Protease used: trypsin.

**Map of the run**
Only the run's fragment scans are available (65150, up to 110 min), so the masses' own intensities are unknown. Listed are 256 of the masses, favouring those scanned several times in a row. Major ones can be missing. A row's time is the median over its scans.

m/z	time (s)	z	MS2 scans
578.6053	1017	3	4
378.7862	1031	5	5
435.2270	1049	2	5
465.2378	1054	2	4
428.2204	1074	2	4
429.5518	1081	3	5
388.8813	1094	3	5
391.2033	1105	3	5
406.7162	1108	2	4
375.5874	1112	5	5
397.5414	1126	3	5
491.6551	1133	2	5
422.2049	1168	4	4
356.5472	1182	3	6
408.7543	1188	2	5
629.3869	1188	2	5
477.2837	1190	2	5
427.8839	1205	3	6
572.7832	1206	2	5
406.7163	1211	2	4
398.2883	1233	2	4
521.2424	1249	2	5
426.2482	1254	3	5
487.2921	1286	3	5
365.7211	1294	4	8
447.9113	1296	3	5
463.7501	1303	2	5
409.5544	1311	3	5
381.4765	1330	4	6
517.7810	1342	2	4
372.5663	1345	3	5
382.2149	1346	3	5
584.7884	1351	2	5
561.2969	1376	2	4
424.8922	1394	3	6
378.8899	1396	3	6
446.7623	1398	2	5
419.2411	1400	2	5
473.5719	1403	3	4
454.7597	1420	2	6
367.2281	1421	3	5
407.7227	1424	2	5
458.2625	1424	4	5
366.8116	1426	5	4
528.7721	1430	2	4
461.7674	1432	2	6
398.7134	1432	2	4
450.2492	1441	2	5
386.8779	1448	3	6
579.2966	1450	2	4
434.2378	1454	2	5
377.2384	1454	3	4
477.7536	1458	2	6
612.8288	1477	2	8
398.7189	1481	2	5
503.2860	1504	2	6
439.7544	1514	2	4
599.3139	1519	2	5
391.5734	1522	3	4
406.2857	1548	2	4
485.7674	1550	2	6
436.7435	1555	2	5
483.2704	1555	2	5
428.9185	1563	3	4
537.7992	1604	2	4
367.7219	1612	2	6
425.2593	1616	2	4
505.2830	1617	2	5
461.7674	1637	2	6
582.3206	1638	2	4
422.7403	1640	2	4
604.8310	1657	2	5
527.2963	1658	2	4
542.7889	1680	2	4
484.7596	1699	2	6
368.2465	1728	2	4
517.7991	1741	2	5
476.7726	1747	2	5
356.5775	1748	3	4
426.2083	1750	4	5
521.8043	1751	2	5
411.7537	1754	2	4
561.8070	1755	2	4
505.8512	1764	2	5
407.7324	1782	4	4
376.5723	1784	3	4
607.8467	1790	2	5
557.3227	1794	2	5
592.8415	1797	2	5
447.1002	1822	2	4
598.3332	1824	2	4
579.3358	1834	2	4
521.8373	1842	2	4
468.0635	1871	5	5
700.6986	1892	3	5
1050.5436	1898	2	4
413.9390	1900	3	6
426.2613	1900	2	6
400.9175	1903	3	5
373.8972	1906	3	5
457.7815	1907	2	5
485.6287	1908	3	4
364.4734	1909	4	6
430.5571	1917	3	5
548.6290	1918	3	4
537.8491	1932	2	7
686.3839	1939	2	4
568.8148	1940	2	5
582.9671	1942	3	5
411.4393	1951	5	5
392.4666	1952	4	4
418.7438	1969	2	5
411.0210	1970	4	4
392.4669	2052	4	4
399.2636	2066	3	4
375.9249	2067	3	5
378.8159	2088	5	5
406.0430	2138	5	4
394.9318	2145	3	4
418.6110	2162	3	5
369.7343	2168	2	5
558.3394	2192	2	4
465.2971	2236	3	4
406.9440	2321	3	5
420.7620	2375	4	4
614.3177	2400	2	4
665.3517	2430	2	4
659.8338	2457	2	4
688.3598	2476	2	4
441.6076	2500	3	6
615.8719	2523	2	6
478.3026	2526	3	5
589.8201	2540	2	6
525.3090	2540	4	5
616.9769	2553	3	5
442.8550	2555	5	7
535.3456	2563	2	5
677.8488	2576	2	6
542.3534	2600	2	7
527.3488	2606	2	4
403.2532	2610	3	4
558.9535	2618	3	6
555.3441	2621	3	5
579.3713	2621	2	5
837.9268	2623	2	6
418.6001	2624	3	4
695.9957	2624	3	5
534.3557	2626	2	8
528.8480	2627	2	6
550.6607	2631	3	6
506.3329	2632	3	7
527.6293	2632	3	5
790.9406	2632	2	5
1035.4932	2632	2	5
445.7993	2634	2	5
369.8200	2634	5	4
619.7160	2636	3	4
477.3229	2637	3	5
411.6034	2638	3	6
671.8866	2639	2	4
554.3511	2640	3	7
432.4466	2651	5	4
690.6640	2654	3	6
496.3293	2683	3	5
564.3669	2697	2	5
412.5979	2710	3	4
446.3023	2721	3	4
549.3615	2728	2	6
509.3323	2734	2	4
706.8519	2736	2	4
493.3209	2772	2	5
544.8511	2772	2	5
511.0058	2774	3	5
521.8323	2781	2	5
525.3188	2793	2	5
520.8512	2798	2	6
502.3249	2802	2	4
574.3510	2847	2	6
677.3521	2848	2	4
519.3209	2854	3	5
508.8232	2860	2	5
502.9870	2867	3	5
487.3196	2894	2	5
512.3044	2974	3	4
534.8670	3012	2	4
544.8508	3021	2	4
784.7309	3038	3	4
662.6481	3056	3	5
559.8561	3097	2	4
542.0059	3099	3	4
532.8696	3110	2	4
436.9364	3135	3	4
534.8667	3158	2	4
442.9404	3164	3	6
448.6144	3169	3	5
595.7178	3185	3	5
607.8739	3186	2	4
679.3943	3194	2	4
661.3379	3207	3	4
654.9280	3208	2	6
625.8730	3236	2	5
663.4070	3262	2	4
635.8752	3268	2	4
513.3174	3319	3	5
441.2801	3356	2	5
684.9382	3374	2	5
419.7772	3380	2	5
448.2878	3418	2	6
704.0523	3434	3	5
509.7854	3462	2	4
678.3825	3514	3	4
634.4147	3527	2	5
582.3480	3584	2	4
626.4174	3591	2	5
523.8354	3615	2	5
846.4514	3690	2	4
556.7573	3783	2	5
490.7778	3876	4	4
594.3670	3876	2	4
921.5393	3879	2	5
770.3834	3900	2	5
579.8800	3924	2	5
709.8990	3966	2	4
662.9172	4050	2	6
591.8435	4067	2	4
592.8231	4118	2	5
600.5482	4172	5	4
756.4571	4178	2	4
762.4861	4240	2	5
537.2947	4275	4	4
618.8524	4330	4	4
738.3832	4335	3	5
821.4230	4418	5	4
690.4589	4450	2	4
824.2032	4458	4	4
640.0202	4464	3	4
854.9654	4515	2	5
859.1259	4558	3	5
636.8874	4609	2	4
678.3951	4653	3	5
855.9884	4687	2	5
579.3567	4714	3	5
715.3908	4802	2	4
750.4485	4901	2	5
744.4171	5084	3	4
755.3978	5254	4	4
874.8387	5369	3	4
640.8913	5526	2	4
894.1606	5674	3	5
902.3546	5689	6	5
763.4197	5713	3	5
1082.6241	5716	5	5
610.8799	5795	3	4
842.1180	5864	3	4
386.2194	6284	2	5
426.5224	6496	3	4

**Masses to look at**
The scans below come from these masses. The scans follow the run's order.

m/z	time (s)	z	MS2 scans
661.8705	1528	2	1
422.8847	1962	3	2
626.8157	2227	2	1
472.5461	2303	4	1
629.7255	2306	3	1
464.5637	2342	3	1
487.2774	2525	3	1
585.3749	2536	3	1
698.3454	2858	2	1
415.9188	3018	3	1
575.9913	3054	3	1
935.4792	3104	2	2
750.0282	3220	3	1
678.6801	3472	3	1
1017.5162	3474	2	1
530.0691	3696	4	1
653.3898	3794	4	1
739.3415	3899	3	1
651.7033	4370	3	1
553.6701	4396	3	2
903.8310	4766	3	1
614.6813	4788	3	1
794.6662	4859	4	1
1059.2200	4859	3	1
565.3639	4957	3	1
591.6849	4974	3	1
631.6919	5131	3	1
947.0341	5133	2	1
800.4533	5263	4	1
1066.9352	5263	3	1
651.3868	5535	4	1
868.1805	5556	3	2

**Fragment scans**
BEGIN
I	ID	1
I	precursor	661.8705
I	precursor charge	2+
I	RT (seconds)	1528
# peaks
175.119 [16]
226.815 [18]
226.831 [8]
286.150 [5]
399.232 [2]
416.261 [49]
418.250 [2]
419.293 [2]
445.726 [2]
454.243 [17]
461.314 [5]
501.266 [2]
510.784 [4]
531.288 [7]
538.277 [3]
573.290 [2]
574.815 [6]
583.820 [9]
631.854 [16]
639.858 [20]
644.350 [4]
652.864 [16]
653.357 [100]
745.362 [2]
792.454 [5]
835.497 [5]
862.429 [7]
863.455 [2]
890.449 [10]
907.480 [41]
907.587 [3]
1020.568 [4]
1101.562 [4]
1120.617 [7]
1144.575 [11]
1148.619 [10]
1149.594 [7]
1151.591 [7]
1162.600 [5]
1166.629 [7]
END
Top hit: (+304.21)-RTTEDIQR
Match confidence: 0.95
Ions assigned: [(175.119, "y1"), (286.150, "y2-NH3"), (399.232, "y3-NH3"), (416.261, "y3"), (445.726, "b5-NH3(2+)"), (454.243, "b5(2+)"), (461.314, "b1"), (510.784, "b6(2+)"), (531.288, "y4"), (574.815, "b7(2+)"), (652.864, "precursor-H2O(2+)"), (653.357, "precursor-NH3(2+)"), (792.454, "b4"), (862.429, "y7"), (890.449, "b5-NH3"), (907.480, "b5"), (1020.568, "b6"), (1148.619, "b7")]

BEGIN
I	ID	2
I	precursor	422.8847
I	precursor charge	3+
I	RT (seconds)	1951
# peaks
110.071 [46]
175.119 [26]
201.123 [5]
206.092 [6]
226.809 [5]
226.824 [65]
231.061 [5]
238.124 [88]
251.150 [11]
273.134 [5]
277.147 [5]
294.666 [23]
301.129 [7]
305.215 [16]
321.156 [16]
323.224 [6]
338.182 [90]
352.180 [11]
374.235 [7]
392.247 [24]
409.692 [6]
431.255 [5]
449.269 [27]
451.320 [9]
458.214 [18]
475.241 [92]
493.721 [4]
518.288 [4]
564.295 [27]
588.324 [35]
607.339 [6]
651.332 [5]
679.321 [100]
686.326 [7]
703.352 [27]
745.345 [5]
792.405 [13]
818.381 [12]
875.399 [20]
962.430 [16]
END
Top hit: (+304.21)-SGN(+0.98)DLHYR
Match confidence: 0.99
Ions assigned: [(110.071, "Imm-H"), (175.119, "y1"), (231.061, "int. N(+0.98)D"), (238.124, "y3(2+)"), (251.150, "int. LH"), (273.134, "int. HY-CO"), (294.666, "y4(2+)"), (301.129, "int. HY"), (305.215, "intact tag"), (321.156, "y2-NH3"), (338.182, "y2"), (352.180, "y5(2+)"), (392.247, "b1"), (409.692, "y6(2+)"), (431.255, "b2-H2O"), (449.269, "b2"), (458.214, "y3-NH3"), (475.241, "y3"), (564.295, "b3"), (588.324, "y4"), (651.332, "a4"), (679.321, "b4"), (686.326, "y5-NH3"), (703.352, "y5"), (792.405, "b5"), (818.381, "y6"), (875.399, "y7")]

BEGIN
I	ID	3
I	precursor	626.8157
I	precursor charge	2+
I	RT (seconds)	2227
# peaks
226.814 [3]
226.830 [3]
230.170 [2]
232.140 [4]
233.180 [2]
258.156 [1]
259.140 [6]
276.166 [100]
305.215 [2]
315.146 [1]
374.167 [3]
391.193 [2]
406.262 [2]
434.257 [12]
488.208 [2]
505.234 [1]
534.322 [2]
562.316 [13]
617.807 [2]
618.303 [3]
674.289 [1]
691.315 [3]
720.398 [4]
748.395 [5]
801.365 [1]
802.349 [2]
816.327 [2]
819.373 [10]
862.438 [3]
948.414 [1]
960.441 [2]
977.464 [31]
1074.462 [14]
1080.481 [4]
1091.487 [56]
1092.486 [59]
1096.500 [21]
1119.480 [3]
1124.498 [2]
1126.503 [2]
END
Top hit: (+304.21)-EQWNDTR
Match confidence: 0.99
Ions assigned: [(258.156, "y2-H2O"), (259.140, "y2-NH3"), (276.166, "y2"), (305.215, "intact tag"), (315.146, "int. QW"), (374.167, "y3-NH3"), (391.193, "y3"), (406.262, "a1"), (434.257, "b1"), (488.208, "y4-NH3"), (505.234, "y4"), (534.322, "a2"), (562.316, "b2"), (617.807, "precursor-H2O(2+)"), (618.303, "precursor-NH3(2+)"), (674.289, "y5-NH3"), (691.315, "y5"), (720.398, "a3"), (748.395, "b3"), (801.365, "y6-H2O"), (802.349, "y6-NH3"), (819.373, "y6"), (862.438, "b4"), (960.441, "b5-NH3"), (977.464, "b5")]

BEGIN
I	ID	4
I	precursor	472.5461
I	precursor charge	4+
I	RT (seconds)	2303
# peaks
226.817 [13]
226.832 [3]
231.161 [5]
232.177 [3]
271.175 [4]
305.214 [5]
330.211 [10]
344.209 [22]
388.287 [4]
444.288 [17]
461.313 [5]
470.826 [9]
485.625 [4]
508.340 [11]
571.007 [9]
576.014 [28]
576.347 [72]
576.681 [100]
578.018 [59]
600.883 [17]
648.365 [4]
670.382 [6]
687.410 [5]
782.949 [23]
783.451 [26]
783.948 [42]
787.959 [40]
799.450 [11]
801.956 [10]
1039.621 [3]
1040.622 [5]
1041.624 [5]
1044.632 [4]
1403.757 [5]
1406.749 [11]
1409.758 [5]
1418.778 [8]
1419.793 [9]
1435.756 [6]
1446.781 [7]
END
Top hit: (+304.21)-RPEPYK(+304.21)GK(+304.21)
Match confidence: 0.90
Ions assigned: [(231.161, "b1(2+)"), (271.175, "b2-NH3(2+)"), (305.214, "intact tag"), (344.209, "b3(2+)"), (461.313, "b1"), (470.826, "y3(2+)"), (508.340, "y2"), (600.883, "y5(2+)"), (670.382, "b3-NH3"), (687.410, "b3")]

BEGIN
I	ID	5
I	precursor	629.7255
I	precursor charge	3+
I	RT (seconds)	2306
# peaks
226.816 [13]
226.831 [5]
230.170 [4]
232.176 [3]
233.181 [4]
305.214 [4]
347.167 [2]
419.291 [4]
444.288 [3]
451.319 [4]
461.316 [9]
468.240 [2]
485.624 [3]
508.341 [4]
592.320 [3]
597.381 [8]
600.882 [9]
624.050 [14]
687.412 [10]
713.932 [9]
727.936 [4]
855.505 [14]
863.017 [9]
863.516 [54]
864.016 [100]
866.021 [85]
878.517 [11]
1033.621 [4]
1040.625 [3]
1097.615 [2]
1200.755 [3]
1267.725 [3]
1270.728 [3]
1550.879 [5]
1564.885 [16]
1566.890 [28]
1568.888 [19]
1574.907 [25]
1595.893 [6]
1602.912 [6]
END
The same neutral mass as scan 4, at another charge and at about the same time. The peaks in common include scan 4's b1, b3, y2 and y5(2+).
Top hit: (+304.21)-RPEPYK(+304.21)GK(+304.21)
Match confidence: 0.90
Ions assigned: [(305.214, "intact tag"), (451.319, "y1"), (461.316, "b1"), (508.341, "y2"), (600.882, "y5(2+)"), (624.050, "precursor-NH3(3+)"), (687.412, "b3"), (713.932, "y7(2+)"), (1200.755, "y5")]

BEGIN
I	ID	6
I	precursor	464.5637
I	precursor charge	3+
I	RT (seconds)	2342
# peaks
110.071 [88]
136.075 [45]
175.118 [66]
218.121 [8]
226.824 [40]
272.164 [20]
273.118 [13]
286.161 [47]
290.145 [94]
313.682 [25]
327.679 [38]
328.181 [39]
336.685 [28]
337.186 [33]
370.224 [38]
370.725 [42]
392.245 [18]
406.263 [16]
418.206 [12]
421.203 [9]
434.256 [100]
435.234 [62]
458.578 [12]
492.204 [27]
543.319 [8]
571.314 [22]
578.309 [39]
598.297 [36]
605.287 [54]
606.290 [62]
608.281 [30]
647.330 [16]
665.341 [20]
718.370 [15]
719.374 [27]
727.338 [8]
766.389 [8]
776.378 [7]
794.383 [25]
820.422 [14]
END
Top hit: (+304.21)-SADSEYPYR
Match confidence: 0.99
Ions assigned: [(136.075, "Imm-Y"), (175.118, "y1"), (218.121, "y3(2+)"), (392.245, "b1"), (418.206, "y3-NH3"), (435.234, "y3"), (492.204, "y8-NH3(2+)"), (578.309, "b3"), (598.297, "y4"), (647.330, "b4-H2O"), (665.341, "b4"), (727.338, "y5"), (766.389, "a5"), (776.378, "b5-H2O"), (794.383, "b5")]

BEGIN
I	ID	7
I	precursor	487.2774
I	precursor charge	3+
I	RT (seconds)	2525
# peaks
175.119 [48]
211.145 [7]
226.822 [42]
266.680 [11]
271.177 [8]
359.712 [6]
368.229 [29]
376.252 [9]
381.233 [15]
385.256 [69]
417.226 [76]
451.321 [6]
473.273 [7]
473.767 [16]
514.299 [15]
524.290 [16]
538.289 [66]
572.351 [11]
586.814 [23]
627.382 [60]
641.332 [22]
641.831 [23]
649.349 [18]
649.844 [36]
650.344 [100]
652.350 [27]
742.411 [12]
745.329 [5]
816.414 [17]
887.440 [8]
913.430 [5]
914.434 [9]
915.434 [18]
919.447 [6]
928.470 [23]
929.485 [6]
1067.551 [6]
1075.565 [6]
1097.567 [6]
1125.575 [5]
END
Top hit: (+304.21)-ARGEDIEPLR
Match confidence: 0.99
Ions assigned: [(175.119, "y1"), (211.145, "int. PL"), (266.680, "b2(2+)"), (271.177, "y2-NH3"), (359.712, "b4(2+)"), (368.229, "y3-NH3"), (376.252, "b1"), (385.256, "y3"), (417.226, "b5(2+)"), (473.767, "b6(2+)"), (514.299, "y4"), (538.289, "b7(2+)"), (572.351, "b3-NH3"), (586.814, "b8(2+)"), (627.382, "y5"), (742.411, "y6"), (816.414, "b5-NH3"), (928.470, "y8"), (1067.551, "y9-NH3"), (1075.565, "b7")]

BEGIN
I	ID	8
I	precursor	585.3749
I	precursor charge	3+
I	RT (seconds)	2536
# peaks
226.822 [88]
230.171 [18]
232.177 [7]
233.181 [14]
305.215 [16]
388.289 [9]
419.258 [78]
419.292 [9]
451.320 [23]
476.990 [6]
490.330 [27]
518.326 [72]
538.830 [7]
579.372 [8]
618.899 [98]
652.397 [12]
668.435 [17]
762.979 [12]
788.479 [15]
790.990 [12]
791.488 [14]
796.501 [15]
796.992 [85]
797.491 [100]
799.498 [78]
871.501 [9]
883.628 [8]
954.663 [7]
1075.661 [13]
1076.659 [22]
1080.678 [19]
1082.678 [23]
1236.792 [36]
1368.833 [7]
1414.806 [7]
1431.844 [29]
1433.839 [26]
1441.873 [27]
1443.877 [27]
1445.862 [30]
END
Top hit: (+304.21)-NVPNAAK(+304.21)K(+304.21)
Match confidence: 0.99
Ions assigned: [(305.215, "intact tag"), (419.258, "b1"), (451.320, "y1"), (490.330, "a2"), (518.326, "b2"), (579.372, "precursor-H2O(3+)"), (618.899, "y6(2+)"), (652.397, "b7(2+)"), (668.435, "y7(2+)"), (871.501, "b6"), (883.628, "y2"), (954.663, "y3"), (1236.792, "y6")]

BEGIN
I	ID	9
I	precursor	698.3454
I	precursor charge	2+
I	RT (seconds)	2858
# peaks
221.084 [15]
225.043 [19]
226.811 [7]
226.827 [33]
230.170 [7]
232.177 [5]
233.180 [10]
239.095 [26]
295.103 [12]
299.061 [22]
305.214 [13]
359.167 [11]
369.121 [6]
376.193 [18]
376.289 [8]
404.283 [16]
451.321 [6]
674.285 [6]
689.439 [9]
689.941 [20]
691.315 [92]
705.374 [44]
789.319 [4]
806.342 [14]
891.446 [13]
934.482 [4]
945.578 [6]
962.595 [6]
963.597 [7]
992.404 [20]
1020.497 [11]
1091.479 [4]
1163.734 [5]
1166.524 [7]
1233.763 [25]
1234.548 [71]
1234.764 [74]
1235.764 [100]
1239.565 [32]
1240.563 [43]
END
Top hit: (+304.21)-VGEDWENSR
Match confidence: 0.99
Ions assigned: [(305.214, "intact tag"), (359.167, "y3-NH3"), (376.193, "y3"), (376.289, "a1"), (404.283, "b1"), (674.285, "y5-NH3"), (691.315, "y5"), (705.374, "b4"), (789.319, "y6-NH3"), (806.342, "y6"), (891.446, "b5"), (992.404, "y8"), (1020.497, "b6")]

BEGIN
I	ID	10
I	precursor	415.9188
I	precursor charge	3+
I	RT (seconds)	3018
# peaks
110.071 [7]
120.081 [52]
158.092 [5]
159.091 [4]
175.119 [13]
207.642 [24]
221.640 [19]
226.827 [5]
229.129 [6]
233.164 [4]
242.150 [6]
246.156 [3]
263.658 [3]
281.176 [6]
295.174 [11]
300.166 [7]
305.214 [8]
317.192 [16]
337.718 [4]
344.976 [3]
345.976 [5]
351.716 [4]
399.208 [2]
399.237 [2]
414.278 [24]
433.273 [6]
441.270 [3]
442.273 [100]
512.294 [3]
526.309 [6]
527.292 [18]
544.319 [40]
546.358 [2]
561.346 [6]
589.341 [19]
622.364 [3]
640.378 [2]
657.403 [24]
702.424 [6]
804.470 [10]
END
Top hit: (+304.21)-HFLQVAAR
Match confidence: 0.99
Ions assigned: [(110.071, "Imm-H"), (120.081, "Imm-F"), (158.092, "y1-NH3"), (175.119, "y1"), (221.640, "b1(2+)"), (229.129, "y2-NH3"), (242.150, "int. LQ"), (246.156, "y2"), (295.174, "b2(2+)"), (300.166, "y3-NH3"), (305.214, "intact tag"), (317.192, "y3"), (351.716, "b3(2+)"), (399.237, "y4-NH3"), (414.278, "a1"), (442.273, "b1"), (527.292, "y5-NH3"), (544.319, "y5"), (561.346, "a2"), (589.341, "b2"), (640.378, "y6-NH3"), (657.403, "y6"), (702.424, "b3"), (804.470, "y7")]

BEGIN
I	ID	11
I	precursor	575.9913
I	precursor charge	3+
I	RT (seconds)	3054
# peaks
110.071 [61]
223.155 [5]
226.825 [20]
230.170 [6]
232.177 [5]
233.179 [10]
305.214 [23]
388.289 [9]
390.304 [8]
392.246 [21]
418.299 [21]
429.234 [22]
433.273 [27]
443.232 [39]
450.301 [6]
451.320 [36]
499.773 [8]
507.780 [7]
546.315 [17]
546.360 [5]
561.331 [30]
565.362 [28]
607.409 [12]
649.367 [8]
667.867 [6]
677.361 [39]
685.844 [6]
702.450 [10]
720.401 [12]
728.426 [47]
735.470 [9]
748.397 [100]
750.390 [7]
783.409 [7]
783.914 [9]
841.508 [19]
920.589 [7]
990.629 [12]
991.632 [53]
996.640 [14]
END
Top hit: (+304.21)-SPGMAHLYNK(+304.21)
Match confidence: 0.99
Ions assigned: [(110.071, "Imm-H"), (305.214, "intact tag"), (392.246, "b1"), (443.232, "b6(2+)"), (451.320, "y1"), (499.773, "b7(2+)"), (546.315, "b3"), (565.362, "y2"), (649.367, "a4"), (667.867, "y9(2+)"), (677.361, "b4"), (720.401, "a5"), (728.426, "y3"), (748.397, "b5"), (841.508, "y4")]

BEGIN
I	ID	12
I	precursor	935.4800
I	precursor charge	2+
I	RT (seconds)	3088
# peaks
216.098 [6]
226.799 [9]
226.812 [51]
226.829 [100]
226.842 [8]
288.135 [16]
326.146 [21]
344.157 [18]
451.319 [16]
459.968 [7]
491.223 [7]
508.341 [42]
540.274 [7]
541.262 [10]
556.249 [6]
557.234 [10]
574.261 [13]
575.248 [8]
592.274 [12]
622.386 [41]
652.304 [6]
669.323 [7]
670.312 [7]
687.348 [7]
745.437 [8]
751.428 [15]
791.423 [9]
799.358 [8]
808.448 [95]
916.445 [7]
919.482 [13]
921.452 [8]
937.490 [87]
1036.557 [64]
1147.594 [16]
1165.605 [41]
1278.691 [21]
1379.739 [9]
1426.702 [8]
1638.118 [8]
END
Top hit: FTGANTLEVEGENGK(+304.21)
Match confidence: 0.99
Ions assigned: [(216.098, "int. NT"), (288.135, "b3-H2O"), (344.157, "int. TGAN"), (451.319, "y1"), (491.223, "b5"), (508.341, "y2"), (574.261, "b6-H2O"), (575.248, "b6-NH3"), (592.274, "b6"), (622.386, "y3"), (687.348, "b7-H2O"), (751.428, "y4"), (791.423, "y5-NH3"), (808.448, "y5"), (916.445, "b9-NH3"), (919.482, "y6-H2O"), (937.490, "y6"), (1036.557, "y7"), (1147.594, "y8-H2O"), (1165.605, "y8"), (1278.691, "y9"), (1379.739, "y10")]

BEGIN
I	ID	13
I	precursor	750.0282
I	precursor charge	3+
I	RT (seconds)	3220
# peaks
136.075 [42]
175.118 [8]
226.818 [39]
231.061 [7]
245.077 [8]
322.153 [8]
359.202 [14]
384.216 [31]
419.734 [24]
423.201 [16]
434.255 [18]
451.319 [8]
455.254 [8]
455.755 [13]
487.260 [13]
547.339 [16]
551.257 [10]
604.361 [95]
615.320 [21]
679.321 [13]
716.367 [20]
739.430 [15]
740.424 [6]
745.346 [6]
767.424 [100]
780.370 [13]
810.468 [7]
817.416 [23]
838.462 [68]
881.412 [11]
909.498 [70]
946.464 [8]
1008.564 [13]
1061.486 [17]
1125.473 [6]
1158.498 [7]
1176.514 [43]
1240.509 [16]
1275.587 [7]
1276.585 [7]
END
Top hit: (+304.21)-ELGYAAVDDETTQQTM(+15.99)R
Match confidence: 0.99
Ions assigned: [(136.075, "Imm-Y"), (175.118, "y1"), (231.061, "int. DD"), (245.077, "int. DE"), (322.153, "y2"), (359.202, "y3-CH4SO"), (423.201, "y3"), (434.255, "b1"), (487.260, "y4-CH4SO"), (547.339, "b2"), (551.257, "y4"), (604.361, "b3"), (615.320, "y5-CH4SO"), (679.321, "y5"), (716.367, "y6-CH4SO"), (739.430, "a4"), (767.424, "b4"), (780.370, "y6"), (810.468, "a5"), (817.416, "y7-CH4SO"), (838.462, "b5"), (881.412, "y7"), (909.498, "b6"), (1008.564, "b7"), (1061.486, "y9-CH4SO"), (1125.473, "y9"), (1176.514, "y10-CH4SO"), (1240.509, "y10")]

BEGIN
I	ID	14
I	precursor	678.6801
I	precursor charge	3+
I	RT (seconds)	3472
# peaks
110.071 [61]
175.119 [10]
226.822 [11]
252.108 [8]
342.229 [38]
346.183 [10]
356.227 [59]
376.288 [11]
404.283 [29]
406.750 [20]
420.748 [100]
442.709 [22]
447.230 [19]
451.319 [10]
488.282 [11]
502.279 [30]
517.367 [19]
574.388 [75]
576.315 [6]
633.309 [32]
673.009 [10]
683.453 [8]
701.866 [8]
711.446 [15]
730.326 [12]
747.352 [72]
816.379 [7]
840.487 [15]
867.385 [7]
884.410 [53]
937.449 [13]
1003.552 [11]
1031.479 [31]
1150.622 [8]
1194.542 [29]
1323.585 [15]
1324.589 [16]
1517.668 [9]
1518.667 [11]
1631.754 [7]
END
Top hit: (+304.21)-VIGHEYFHNWTGNR
Match confidence: 0.99
Ions assigned: [(110.071, "Imm-H"), (175.119, "y1"), (252.108, "int. HN"), (346.183, "y3"), (356.227, "b4(2+)"), (376.288, "a1"), (404.283, "b1"), (420.748, "b5(2+)"), (442.709, "y7(2+)"), (447.230, "y4"), (502.279, "b6(2+)"), (517.367, "b2"), (574.388, "b3"), (633.309, "y5"), (673.009, "precursor-NH3(3+)"), (683.453, "a4"), (711.446, "b4"), (730.326, "y6-NH3"), (747.352, "y6"), (840.487, "b5"), (867.385, "y7-NH3"), (884.410, "y7"), (1003.552, "b6"), (1031.479, "y8"), (1150.622, "b7"), (1194.542, "y9"), (1323.585, "y10"), (1324.589, "y10+i"), (1517.668, "y12"), (1518.667, "y12+i")]

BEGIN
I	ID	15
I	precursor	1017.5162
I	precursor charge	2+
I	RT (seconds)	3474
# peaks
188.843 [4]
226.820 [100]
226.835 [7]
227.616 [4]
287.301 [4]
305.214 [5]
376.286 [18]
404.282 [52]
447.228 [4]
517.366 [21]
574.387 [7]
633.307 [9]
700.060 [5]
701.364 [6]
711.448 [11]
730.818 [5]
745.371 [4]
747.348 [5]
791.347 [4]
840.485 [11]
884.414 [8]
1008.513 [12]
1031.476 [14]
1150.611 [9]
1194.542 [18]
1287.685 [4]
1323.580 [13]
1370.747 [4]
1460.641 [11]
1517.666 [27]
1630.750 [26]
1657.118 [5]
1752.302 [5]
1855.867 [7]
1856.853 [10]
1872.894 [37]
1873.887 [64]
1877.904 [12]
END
Same neutral mass as scan 14, at another charge and at about the same time. The peaks in common include that scan's y4, y5, y6, y7, y8, y9, y10 and y12.
Top hit: (+304.21)-VIGHEYFHNWTGNR
Match confidence: 0.99
Ions assigned: [(305.214, "intact tag"), (376.286, "a1"), (404.282, "b1"), (447.228, "y4"), (517.366, "b2"), (574.387, "b3"), (633.307, "y5"), (701.364, "b9(2+)"), (711.448, "b4"), (730.818, "y11(2+)"), (747.348, "y6"), (840.485, "b5"), (884.414, "y7"), (1008.513, "precursor-H2O(2+)"), (1031.476, "y8"), (1150.611, "b7"), (1194.542, "y9"), (1287.685, "b8"), (1323.580, "y10"), (1460.641, "y11"), (1517.666, "y12"), (1630.750, "y13")]

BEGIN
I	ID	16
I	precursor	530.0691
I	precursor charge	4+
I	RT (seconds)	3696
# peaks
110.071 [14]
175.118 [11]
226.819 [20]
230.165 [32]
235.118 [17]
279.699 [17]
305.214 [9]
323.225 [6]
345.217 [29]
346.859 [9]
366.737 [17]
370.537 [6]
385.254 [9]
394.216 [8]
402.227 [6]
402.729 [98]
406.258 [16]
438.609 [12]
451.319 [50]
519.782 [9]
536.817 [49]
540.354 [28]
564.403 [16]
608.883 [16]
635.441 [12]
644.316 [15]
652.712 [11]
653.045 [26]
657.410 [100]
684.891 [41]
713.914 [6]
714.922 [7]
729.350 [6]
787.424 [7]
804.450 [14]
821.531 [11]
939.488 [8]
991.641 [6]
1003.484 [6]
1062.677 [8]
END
Top hit: (+304.21)-RIDDPHAAVAILRPLR
Match confidence: 0.99
Ions assigned: [(110.071, "Imm-H"), (175.118, "y1"), (235.118, "int. PH"), (305.214, "intact tag"), (345.217, "b3(2+)"), (346.859, "b6(3+)"), (370.537, "b7(3+)"), (385.254, "y3"), (394.216, "b8(3+)"), (402.729, "b4(2+)"), (406.258, "y11(3+)"), (438.609, "y12(3+)"), (519.782, "b6(2+)"), (540.354, "y10(2+)"), (608.883, "y11(2+)"), (657.410, "y12(2+)"), (714.922, "y13(2+)"), (787.424, "b4-NH3"), (804.450, "b4"), (821.531, "y7-NH3"), (991.641, "y9-NH3"), (1062.677, "y10-NH3")]

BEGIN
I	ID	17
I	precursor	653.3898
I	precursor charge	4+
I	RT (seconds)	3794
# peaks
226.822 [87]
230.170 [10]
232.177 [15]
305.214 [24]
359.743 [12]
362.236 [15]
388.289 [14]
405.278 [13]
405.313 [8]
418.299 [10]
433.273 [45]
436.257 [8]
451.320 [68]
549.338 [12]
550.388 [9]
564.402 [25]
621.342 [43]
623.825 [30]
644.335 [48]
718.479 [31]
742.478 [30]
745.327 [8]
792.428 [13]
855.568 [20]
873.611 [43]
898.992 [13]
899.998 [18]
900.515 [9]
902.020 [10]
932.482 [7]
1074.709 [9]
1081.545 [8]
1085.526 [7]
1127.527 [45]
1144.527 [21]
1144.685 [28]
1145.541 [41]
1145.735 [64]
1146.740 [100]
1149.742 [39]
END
Top hit: (+304.21)-MIENASVQSK(+304.21)PVPAVK(+304.21)
Match confidence: 0.90
Ions assigned: [(305.214, "intact tag"), (359.743, "y4(2+)"), (436.257, "b1"), (451.320, "y1"), (549.338, "b2"), (550.388, "y2"), (718.479, "y4"), (792.428, "b4"), (932.482, "b6-H2O")]

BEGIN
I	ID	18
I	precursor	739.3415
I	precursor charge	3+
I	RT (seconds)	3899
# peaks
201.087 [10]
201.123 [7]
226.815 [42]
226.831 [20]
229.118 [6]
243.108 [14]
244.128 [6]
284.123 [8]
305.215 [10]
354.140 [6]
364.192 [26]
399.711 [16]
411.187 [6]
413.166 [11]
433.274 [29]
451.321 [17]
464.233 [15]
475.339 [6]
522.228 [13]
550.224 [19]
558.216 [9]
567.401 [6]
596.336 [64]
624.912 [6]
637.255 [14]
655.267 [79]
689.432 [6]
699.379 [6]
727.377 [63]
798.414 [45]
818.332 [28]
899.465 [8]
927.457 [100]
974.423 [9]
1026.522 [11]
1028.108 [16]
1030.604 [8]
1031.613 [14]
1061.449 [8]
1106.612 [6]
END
Top hit: (+304.21)-QYMAEVESGVYPGEEHS
Match confidence: 0.99
Ions assigned: [(201.087, "int. AE"), (201.123, "int. EV-CO"), (229.118, "int. EV"), (243.108, "y2"), (244.128, "int. SGV"), (284.123, "int. PGE"), (305.215, "intact tag"), (354.140, "y3-H2O"), (413.166, "int. PGEE"), (433.274, "b1"), (522.228, "y10-H2O(2+)"), (550.224, "int. PGEEH"), (558.216, "y5"), (596.336, "b2"), (637.255, "y6-H2O"), (655.267, "y6"), (699.379, "a3"), (727.377, "b3"), (798.414, "b4"), (818.332, "y7"), (899.465, "a5"), (927.457, "b5"), (974.423, "y9"), (1026.522, "b6"), (1061.449, "y10")]

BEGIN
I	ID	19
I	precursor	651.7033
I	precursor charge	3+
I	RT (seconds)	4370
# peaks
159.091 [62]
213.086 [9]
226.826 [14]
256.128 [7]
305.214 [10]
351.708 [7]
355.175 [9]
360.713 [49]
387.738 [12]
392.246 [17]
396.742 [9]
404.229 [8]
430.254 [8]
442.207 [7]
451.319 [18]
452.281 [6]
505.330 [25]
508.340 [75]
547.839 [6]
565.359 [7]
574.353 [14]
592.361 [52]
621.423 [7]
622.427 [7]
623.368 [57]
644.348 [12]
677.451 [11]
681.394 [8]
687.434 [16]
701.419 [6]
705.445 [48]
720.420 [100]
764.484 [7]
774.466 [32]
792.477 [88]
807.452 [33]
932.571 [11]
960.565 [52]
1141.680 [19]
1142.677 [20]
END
Top hit: (+304.21)-SISISPAWSPDGK(+304.21)
Match confidence: 0.99
Ions assigned: [(159.091, "Imm-W"), (213.086, "int. PD"), (256.128, "int. SPA"), (305.214, "intact tag"), (351.708, "y4-H2O(2+)"), (355.175, "int. PAW"), (360.713, "y4(2+)"), (392.246, "b1"), (404.229, "y5(2+)"), (442.207, "int. SPAW"), (451.319, "y1"), (505.330, "b2"), (508.340, "y2"), (574.353, "b3-H2O"), (592.361, "b3"), (623.368, "y3"), (677.451, "a4"), (687.434, "b4-H2O"), (705.445, "b4"), (720.420, "y4"), (764.484, "a5"), (774.466, "b5-H2O"), (792.477, "b5"), (807.452, "y5"), (932.571, "a7"), (960.565, "b7")]

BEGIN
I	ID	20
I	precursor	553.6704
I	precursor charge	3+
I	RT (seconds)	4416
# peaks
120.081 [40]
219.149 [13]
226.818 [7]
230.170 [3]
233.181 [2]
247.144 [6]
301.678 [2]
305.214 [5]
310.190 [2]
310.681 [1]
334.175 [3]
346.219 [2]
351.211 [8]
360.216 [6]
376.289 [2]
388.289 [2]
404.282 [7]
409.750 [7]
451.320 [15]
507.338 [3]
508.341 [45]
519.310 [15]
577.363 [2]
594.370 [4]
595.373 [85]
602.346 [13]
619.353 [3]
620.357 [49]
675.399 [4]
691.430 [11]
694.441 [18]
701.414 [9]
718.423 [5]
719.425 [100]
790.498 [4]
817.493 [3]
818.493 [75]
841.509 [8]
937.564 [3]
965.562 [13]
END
Top hit: (+304.21)-VDTVVFVSGK(+304.21)
Match confidence: 0.99
Ions assigned: [(120.081, "Imm-F"), (219.149, "int. VF-CO"), (247.144, "int. VF"), (305.214, "intact tag"), (334.175, "int. FVS"), (376.289, "a1"), (404.282, "b1"), (451.320, "y1"), (508.341, "y2"), (519.310, "b2"), (577.363, "y3-H2O"), (595.373, "y3"), (602.346, "b3-H2O"), (619.353, "y9-H2O(2+)"), (620.357, "b3"), (691.430, "a4"), (694.441, "y4"), (701.414, "b4-H2O"), (719.425, "b4"), (790.498, "a5"), (818.493, "b5"), (841.509, "y5"), (937.564, "a6"), (965.562, "b6")]

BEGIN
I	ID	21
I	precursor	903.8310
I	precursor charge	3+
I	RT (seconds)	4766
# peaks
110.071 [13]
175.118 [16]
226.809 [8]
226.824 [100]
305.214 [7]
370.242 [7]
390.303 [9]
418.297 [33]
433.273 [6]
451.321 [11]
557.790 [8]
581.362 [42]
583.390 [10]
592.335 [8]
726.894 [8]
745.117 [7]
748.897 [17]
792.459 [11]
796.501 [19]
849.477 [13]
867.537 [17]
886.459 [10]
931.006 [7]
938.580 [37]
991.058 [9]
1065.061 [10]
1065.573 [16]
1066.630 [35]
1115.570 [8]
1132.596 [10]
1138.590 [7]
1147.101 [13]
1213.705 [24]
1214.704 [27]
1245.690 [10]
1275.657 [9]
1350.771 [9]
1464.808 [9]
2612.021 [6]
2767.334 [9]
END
Top hit: (+304.21)-LYPNGPADINHFQAAGGVPVLVR
Match confidence: 0.99
Ions assigned: [(110.071, "Imm-H"), (175.118, "y1"), (305.214, "intact tag"), (370.242, "y7(2+)"), (390.303, "a1"), (418.297, "b1"), (581.362, "b2"), (583.390, "y5"), (748.897, "b11(2+)"), (792.459, "b4"), (796.501, "y8"), (849.477, "b5"), (867.537, "y9"), (886.459, "b13(2+)"), (931.006, "y18(2+)"), (938.580, "y10"), (1065.061, "y21(2+)"), (1066.630, "y11"), (1115.570, "b8-NH3"), (1132.596, "b8"), (1213.705, "y12"), (1214.704, "y12+i"), (1245.690, "b9"), (1350.771, "y13"), (1464.808, "y14")]

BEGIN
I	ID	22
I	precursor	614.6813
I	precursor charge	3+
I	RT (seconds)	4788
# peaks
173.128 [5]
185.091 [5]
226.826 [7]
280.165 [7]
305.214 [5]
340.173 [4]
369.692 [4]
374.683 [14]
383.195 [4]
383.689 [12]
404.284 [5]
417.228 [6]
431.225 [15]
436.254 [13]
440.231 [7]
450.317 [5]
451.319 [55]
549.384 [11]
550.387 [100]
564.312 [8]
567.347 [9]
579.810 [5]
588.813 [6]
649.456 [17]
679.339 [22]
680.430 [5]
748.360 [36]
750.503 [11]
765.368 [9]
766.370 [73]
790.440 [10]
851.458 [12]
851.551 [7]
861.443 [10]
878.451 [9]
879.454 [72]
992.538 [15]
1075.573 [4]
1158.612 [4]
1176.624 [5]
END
Top hit: (+304.21)-VYLN(+0.98)GSLSTLNSLR
Match confidence: 0.40
Other possibilities: other [0.60]
Ions assigned: [(305.214, "intact tag"), (404.284, "b1"), (567.347, "b2"), (680.430, "b3"), (790.440, "y7")]

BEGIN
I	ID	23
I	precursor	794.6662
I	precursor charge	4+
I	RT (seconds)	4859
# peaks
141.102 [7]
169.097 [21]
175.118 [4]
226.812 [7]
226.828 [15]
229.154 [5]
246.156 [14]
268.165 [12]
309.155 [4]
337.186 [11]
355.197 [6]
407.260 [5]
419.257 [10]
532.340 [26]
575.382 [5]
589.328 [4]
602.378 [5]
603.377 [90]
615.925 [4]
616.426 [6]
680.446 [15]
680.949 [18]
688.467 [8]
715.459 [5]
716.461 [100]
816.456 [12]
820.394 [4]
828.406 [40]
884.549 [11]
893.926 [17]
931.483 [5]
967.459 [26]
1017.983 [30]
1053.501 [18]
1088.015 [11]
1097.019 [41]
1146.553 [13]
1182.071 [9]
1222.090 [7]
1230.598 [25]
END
Top hit: (+304.21)-NLAIPAVSATFMPNNQRDDQVTLEAR
Match confidence: 0.99
Ions assigned: [(141.102, "int. PA-CO"), (169.097, "int. PA"), (175.118, "y1"), (246.156, "y2"), (268.165, "int. PAV"), (355.197, "int. PAVS"), (419.257, "b1"), (532.340, "b2"), (575.382, "a3"), (589.328, "y5"), (603.377, "b3"), (688.467, "a4"), (716.461, "b4"), (816.456, "y7"), (828.406, "y14(2+)"), (884.549, "b6"), (893.926, "y15(2+)"), (931.483, "y8"), (967.459, "y16(2+)"), (1017.983, "y17(2+)"), (1053.501, "y18(2+)"), (1088.015, "y19-H2O(2+)"), (1097.019, "y19(2+)"), (1146.553, "y20(2+)"), (1182.071, "y21(2+)"), (1222.090, "y22-NH3(2+)"), (1230.598, "y22(2+)")]

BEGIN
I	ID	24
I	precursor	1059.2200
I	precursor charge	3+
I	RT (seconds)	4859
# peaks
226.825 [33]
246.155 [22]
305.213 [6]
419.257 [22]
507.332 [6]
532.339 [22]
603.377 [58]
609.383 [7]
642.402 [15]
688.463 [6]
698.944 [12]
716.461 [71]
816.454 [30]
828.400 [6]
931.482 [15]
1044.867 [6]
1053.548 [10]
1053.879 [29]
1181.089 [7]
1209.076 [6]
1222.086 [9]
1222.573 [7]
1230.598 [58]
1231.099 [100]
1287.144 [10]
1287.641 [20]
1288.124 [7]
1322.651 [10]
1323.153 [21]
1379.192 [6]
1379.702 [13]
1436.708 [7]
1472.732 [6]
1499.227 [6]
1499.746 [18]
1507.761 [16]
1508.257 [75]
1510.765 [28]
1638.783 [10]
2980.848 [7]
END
Same neutral mass as scan 23, at another charge and at about the same time. Shared peaks include scan 23's b2, b3, b4, y2, y7, y8, y14(2+) and y22(2+).
Top hit: (+304.21)-NLAIPAVSATFMPNNQRDDQVTLEAR
Match confidence: 0.90
Ions assigned: [(246.155, "y2"), (305.213, "intact tag"), (419.257, "b1"), (532.339, "b2"), (603.377, "b3"), (688.463, "a4"), (716.461, "b4"), (816.454, "y7"), (828.400, "y14(2+)"), (931.482, "y8"), (1053.548, "precursor-NH3(3+)"), (1053.879, "precursor-NH3(3+)+i"), (1222.086, "y22-NH3(2+)"), (1230.598, "y22(2+)"), (1231.099, "y22(2+)+i"), (1287.144, "y23(2+)"), (1287.641, "y23(2+)+i"), (1322.651, "y24(2+)"), (1323.153, "y24(2+)+i"), (1379.192, "y25(2+)"), (1379.702, "y25(2+)+i"), (1638.783, "y14-NH3")]

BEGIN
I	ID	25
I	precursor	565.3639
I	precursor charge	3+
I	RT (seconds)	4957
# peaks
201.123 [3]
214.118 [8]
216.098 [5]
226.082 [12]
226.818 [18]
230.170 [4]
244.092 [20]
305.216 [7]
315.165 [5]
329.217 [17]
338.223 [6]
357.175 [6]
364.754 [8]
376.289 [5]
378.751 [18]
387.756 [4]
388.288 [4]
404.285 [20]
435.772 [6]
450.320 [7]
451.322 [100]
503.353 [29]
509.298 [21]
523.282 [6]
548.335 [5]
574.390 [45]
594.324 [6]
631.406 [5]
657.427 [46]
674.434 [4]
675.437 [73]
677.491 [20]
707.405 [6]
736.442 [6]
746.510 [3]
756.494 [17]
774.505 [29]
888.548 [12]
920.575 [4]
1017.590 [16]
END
Top hit: (+304.21)-VVATVNELIK(+304.21)
Match confidence: 0.99
Ions assigned: [(201.123, "int. TV"), (214.118, "int. VN"), (216.098, "int. NE-CO"), (226.082, "int. NE-H2O"), (244.092, "int. NE"), (305.216, "intact tag"), (315.165, "int. TVN"), (357.175, "int. NEL"), (376.289, "a1"), (404.285, "b1"), (451.322, "y1"), (503.353, "b2"), (574.390, "b3"), (657.427, "b4-H2O"), (675.437, "b4"), (677.491, "y3"), (746.510, "a5"), (756.494, "b5-H2O"), (774.505, "b5"), (888.548, "b6"), (920.575, "y5"), (1017.590, "b7")]

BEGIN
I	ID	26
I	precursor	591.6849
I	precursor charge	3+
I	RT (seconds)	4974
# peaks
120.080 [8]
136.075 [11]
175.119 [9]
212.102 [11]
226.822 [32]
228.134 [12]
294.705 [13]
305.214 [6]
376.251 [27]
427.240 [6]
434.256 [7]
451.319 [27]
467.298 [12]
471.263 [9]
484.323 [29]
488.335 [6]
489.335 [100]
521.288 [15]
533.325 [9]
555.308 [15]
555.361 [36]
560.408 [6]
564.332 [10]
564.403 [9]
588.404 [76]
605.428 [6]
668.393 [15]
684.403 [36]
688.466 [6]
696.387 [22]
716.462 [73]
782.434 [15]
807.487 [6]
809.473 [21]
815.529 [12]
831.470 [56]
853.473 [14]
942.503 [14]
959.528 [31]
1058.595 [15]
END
Top hit: (+304.21)-SYLNALGDALK(+304.21)
Match confidence: 0.90
Ions assigned: [(136.075, "Imm-Y"), (305.214, "intact tag"), (451.319, "y1"), (555.308, "b2"), (564.403, "y2"), (668.393, "b3"), (782.434, "b4"), (807.487, "y5"), (853.473, "b5")]

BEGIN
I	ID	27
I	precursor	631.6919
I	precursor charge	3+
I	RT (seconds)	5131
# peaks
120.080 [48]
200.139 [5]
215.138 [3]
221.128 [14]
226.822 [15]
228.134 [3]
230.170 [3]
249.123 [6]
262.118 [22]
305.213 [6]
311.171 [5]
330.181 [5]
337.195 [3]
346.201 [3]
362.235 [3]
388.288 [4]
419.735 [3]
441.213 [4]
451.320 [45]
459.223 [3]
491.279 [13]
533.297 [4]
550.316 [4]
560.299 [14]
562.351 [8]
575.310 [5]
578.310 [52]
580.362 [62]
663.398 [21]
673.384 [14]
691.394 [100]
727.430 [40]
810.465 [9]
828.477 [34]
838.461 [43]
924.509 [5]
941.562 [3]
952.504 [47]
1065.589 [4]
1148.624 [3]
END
Top hit: (+304.21)-GESIFNITFEK(+304.21)
Match confidence: 0.99
Ions assigned: [(120.080, "Imm-F"), (200.139, "int. NI-CO"), (215.138, "int. IT"), (221.128, "int. TF-CO"), (228.134, "int. NI"), (249.123, "int. TF"), (262.118, "int. FN"), (305.213, "intact tag"), (362.235, "b1"), (451.320, "y1"), (491.279, "b2"), (550.316, "a3"), (560.299, "b3-H2O"), (562.351, "y2-H2O"), (578.310, "b3"), (580.362, "y2"), (663.398, "a4"), (673.384, "b4-H2O"), (691.394, "b4"), (727.430, "y3"), (810.465, "y4-H2O"), (828.477, "y4"), (838.461, "b5"), (924.509, "a6"), (941.562, "y5"), (952.504, "b6"), (1065.589, "b7"), (1148.624, "b8-H2O")]

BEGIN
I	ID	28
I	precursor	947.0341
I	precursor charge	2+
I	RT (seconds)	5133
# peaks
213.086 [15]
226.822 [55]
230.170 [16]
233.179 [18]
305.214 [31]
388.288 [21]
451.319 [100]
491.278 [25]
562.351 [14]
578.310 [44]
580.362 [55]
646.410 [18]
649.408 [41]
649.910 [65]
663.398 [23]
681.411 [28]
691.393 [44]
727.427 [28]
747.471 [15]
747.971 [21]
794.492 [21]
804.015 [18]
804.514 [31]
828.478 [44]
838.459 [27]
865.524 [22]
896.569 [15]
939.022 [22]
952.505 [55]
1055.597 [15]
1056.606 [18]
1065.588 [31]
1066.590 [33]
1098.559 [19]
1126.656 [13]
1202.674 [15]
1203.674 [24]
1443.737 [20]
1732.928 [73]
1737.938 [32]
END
The same neutral mass as scan 27, in a different charge state and at about the same time. Recurring here: that scan's b4, b5, b6, b7, y1, y2, y3 and y4.
Top hit: (+304.21)-GESIFNITFEK(+304.21)
Match confidence: 0.99
Ions assigned: [(305.214, "intact tag"), (451.319, "y1"), (491.278, "b2"), (562.351, "y2-H2O"), (578.310, "b3"), (580.362, "y2"), (663.398, "a4"), (691.393, "b4"), (727.427, "y3"), (828.478, "y4"), (838.459, "b5"), (952.505, "b6"), (1055.597, "y6"), (1056.606, "y6+i"), (1065.588, "b7"), (1066.590, "b7+i"), (1202.674, "y7")]

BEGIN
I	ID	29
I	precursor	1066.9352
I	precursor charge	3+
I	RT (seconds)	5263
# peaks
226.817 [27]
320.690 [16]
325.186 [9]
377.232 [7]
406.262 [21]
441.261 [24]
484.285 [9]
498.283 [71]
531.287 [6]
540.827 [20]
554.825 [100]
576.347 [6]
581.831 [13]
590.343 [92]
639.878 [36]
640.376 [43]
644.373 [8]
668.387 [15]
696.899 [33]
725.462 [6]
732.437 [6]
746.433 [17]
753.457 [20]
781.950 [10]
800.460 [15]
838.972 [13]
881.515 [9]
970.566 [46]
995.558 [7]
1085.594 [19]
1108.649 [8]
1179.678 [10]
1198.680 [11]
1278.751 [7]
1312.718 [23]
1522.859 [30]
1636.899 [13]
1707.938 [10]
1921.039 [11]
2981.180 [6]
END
Top hit: (+304.21)-TPHIQNLAVGGVANPINLDGLGVLNLER
Match confidence: 0.99
Ions assigned: [(320.690, "b3(2+)"), (325.186, "int. NPI"), (377.232, "b4(2+)"), (406.262, "b1"), (441.261, "b5(2+)"), (498.283, "b6(2+)"), (531.287, "y4"), (554.825, "b7(2+)"), (581.831, "b8-NH3(2+)"), (590.343, "b8(2+)"), (639.878, "b9(2+)"), (640.376, "b3"), (644.373, "y5"), (668.387, "b10(2+)"), (696.899, "b11(2+)"), (725.462, "a4"), (746.433, "b12(2+)"), (753.457, "b4"), (781.950, "b13(2+)"), (800.460, "y7"), (838.972, "b14(2+)"), (881.515, "b5"), (970.566, "y9"), (995.558, "b6"), (1085.594, "y10"), (1108.649, "b7"), (1179.678, "b8"), (1198.680, "y11"), (1278.751, "b9"), (1312.718, "y12"), (1522.859, "y14"), (1636.899, "y15"), (1707.938, "y16"), (1921.039, "y19")]

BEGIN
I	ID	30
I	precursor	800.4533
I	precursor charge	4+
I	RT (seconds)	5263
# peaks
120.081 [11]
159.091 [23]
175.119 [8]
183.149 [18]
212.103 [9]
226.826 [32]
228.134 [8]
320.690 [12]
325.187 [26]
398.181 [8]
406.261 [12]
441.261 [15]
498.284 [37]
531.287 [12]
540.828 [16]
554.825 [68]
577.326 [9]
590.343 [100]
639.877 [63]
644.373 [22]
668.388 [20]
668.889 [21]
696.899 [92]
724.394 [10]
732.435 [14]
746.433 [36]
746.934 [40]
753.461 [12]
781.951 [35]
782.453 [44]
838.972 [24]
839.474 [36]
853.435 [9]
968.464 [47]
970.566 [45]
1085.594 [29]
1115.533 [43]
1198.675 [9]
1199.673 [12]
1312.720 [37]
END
The same neutral mass as scan 29, in a different charge state and at about the same time. Recurring here: that scan's b13(2+), b14(2+), y4, y5, y9, y10, y11 and y12.
Top hit: (+304.21)-TPHIQNLAVGGVANPINLDGLGVLNLER
Match confidence: 0.99
Ions assigned: [(175.119, "y1"), (212.103, "int. NP"), (228.134, "int. NL"), (320.690, "b3(2+)"), (325.187, "int. NPI"), (406.261, "b1"), (441.261, "b5(2+)"), (498.284, "b6(2+)"), (531.287, "y4"), (554.825, "b7(2+)"), (590.343, "b8(2+)"), (639.877, "b9(2+)"), (644.373, "y5"), (668.388, "b10(2+)"), (668.889, "b10(2+)+i"), (696.899, "b11(2+)"), (746.433, "b12(2+)"), (746.934, "b12(2+)+i"), (753.461, "b4"), (781.951, "b13(2+)"), (782.453, "y7-H2O"), (838.972, "b14(2+)"), (839.474, "b14(2+)+i"), (970.566, "y9"), (1085.594, "y10"), (1198.675, "y11"), (1199.673, "y11+i"), (1312.720, "y12")]

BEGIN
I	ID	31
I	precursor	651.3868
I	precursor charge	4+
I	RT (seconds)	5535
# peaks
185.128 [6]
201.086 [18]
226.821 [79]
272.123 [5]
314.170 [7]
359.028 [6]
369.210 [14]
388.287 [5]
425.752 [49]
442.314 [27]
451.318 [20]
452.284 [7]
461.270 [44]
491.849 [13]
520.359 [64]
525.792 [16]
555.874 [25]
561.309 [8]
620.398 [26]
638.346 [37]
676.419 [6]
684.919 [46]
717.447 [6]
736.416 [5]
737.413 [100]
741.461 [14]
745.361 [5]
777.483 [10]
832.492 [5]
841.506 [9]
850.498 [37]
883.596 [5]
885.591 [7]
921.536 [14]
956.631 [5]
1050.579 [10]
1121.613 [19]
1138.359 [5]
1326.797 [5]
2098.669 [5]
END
Top hit: (+304.21)-FGEVIAEAIEEAGVK(+304.21)K(+304.21)
Match confidence: 0.99
Ions assigned: [(185.128, "int. IA"), (201.086, "int. AE"), (272.123, "int. AEA"), (314.170, "int. IAE"), (442.314, "y2(2+)"), (451.318, "y1"), (452.284, "b1"), (491.849, "y3(2+)"), (520.359, "y4(2+)"), (555.874, "y5(2+)"), (620.398, "y6(2+)"), (638.346, "b3"), (684.919, "y7(2+)"), (737.413, "b4"), (741.461, "y8(2+)"), (832.492, "b5-H2O"), (841.506, "y10(2+)"), (850.498, "b5"), (921.536, "b6"), (1050.579, "b7"), (1121.613, "b8")]

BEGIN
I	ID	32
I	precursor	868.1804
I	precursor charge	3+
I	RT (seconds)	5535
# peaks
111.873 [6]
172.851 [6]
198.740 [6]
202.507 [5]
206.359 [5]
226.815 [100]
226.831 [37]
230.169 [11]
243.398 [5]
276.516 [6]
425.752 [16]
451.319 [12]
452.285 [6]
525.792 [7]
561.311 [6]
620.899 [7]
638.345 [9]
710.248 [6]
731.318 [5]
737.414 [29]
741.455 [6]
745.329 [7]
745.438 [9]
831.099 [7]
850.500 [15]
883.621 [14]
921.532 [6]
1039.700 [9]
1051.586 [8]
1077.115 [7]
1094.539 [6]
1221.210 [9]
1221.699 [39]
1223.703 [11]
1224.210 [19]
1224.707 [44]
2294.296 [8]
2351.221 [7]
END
Same neutral mass as scan 31, at another charge and at about the same time. Shared peaks include scan 31's b1, b3, b4, b5, b6, y1 and y8(2+).
Top hit: (+304.21)-FGEVIAEAIEEAGVK(+304.21)K(+304.21)
Match confidence: 0.99
Ions assigned: [(451.319, "y1"), (452.285, "b1"), (638.345, "b3"), (737.414, "b4"), (741.455, "y8(2+)"), (850.500, "b5"), (883.621, "y2"), (921.532, "b6"), (1039.700, "y4")]

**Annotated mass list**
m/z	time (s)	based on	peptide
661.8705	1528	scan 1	(+304.21)-RTTEDIQR
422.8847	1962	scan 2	(+304.21)-SGN(+0.98)DLHYR
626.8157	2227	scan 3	(+304.21)-EQWNDTR
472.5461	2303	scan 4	(+304.21)-RPEPYK(+304.21)GK(+304.21)
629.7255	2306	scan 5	(+304.21)-RPEPYK(+304.21)GK(+304.21)
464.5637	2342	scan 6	(+304.21)-SADSEYPYR
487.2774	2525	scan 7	(+304.21)-ARGEDIEPLR
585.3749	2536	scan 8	(+304.21)-NVPNAAK(+304.21)K(+304.21)
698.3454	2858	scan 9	(+304.21)-VGEDWENSR
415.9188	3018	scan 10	(+304.21)-HFLQVAAR
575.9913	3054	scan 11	(+304.21)-SPGMAHLYNK(+304.21)
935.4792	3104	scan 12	FTGANTLEVEGENGK(+304.21)
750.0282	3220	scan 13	(+304.21)-ELGYAAVDDETTQQTM(+15.99)R
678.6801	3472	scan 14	(+304.21)-VIGHEYFHNWTGNR
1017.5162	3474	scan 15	(+304.21)-VIGHEYFHNWTGNR
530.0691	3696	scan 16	(+304.21)-RIDDPHAAVAILRPLR
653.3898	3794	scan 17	(+304.21)-MIENASVQSK(+304.21)PVPAVK(+304.21)
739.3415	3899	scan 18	(+304.21)-QYMAEVESGVYPGEEHS
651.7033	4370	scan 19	(+304.21)-SISISPAWSPDGK(+304.21)
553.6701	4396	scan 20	(+304.21)-VDTVVFVSGK(+304.21)
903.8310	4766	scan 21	(+304.21)-LYPNGPADINHFQAAGGVPVLVR
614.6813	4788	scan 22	(+304.21)-VYLN(+0.98)GSLSTLNSLR (only a guess)
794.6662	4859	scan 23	(+304.21)-NLAIPAVSATFMPNNQRDDQVTLEAR
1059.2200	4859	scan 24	(+304.21)-NLAIPAVSATFMPNNQRDDQVTLEAR
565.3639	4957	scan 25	(+304.21)-VVATVNELIK(+304.21)
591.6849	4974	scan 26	(+304.21)-SYLNALGDALK(+304.21)
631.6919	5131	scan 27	(+304.21)-GESIFNITFEK(+304.21)
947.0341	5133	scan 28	(+304.21)-GESIFNITFEK(+304.21)
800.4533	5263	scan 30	(+304.21)-TPHIQNLAVGGVANPINLDGLGVLNLER
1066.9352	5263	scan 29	(+304.21)-TPHIQNLAVGGVANPINLDGLGVLNLER
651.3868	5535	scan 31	(+304.21)-FGEVIAEAIEEAGVK(+304.21)K(+304.21)
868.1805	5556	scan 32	(+304.21)-FGEVIAEAIEEAGVK(+304.21)K(+304.21)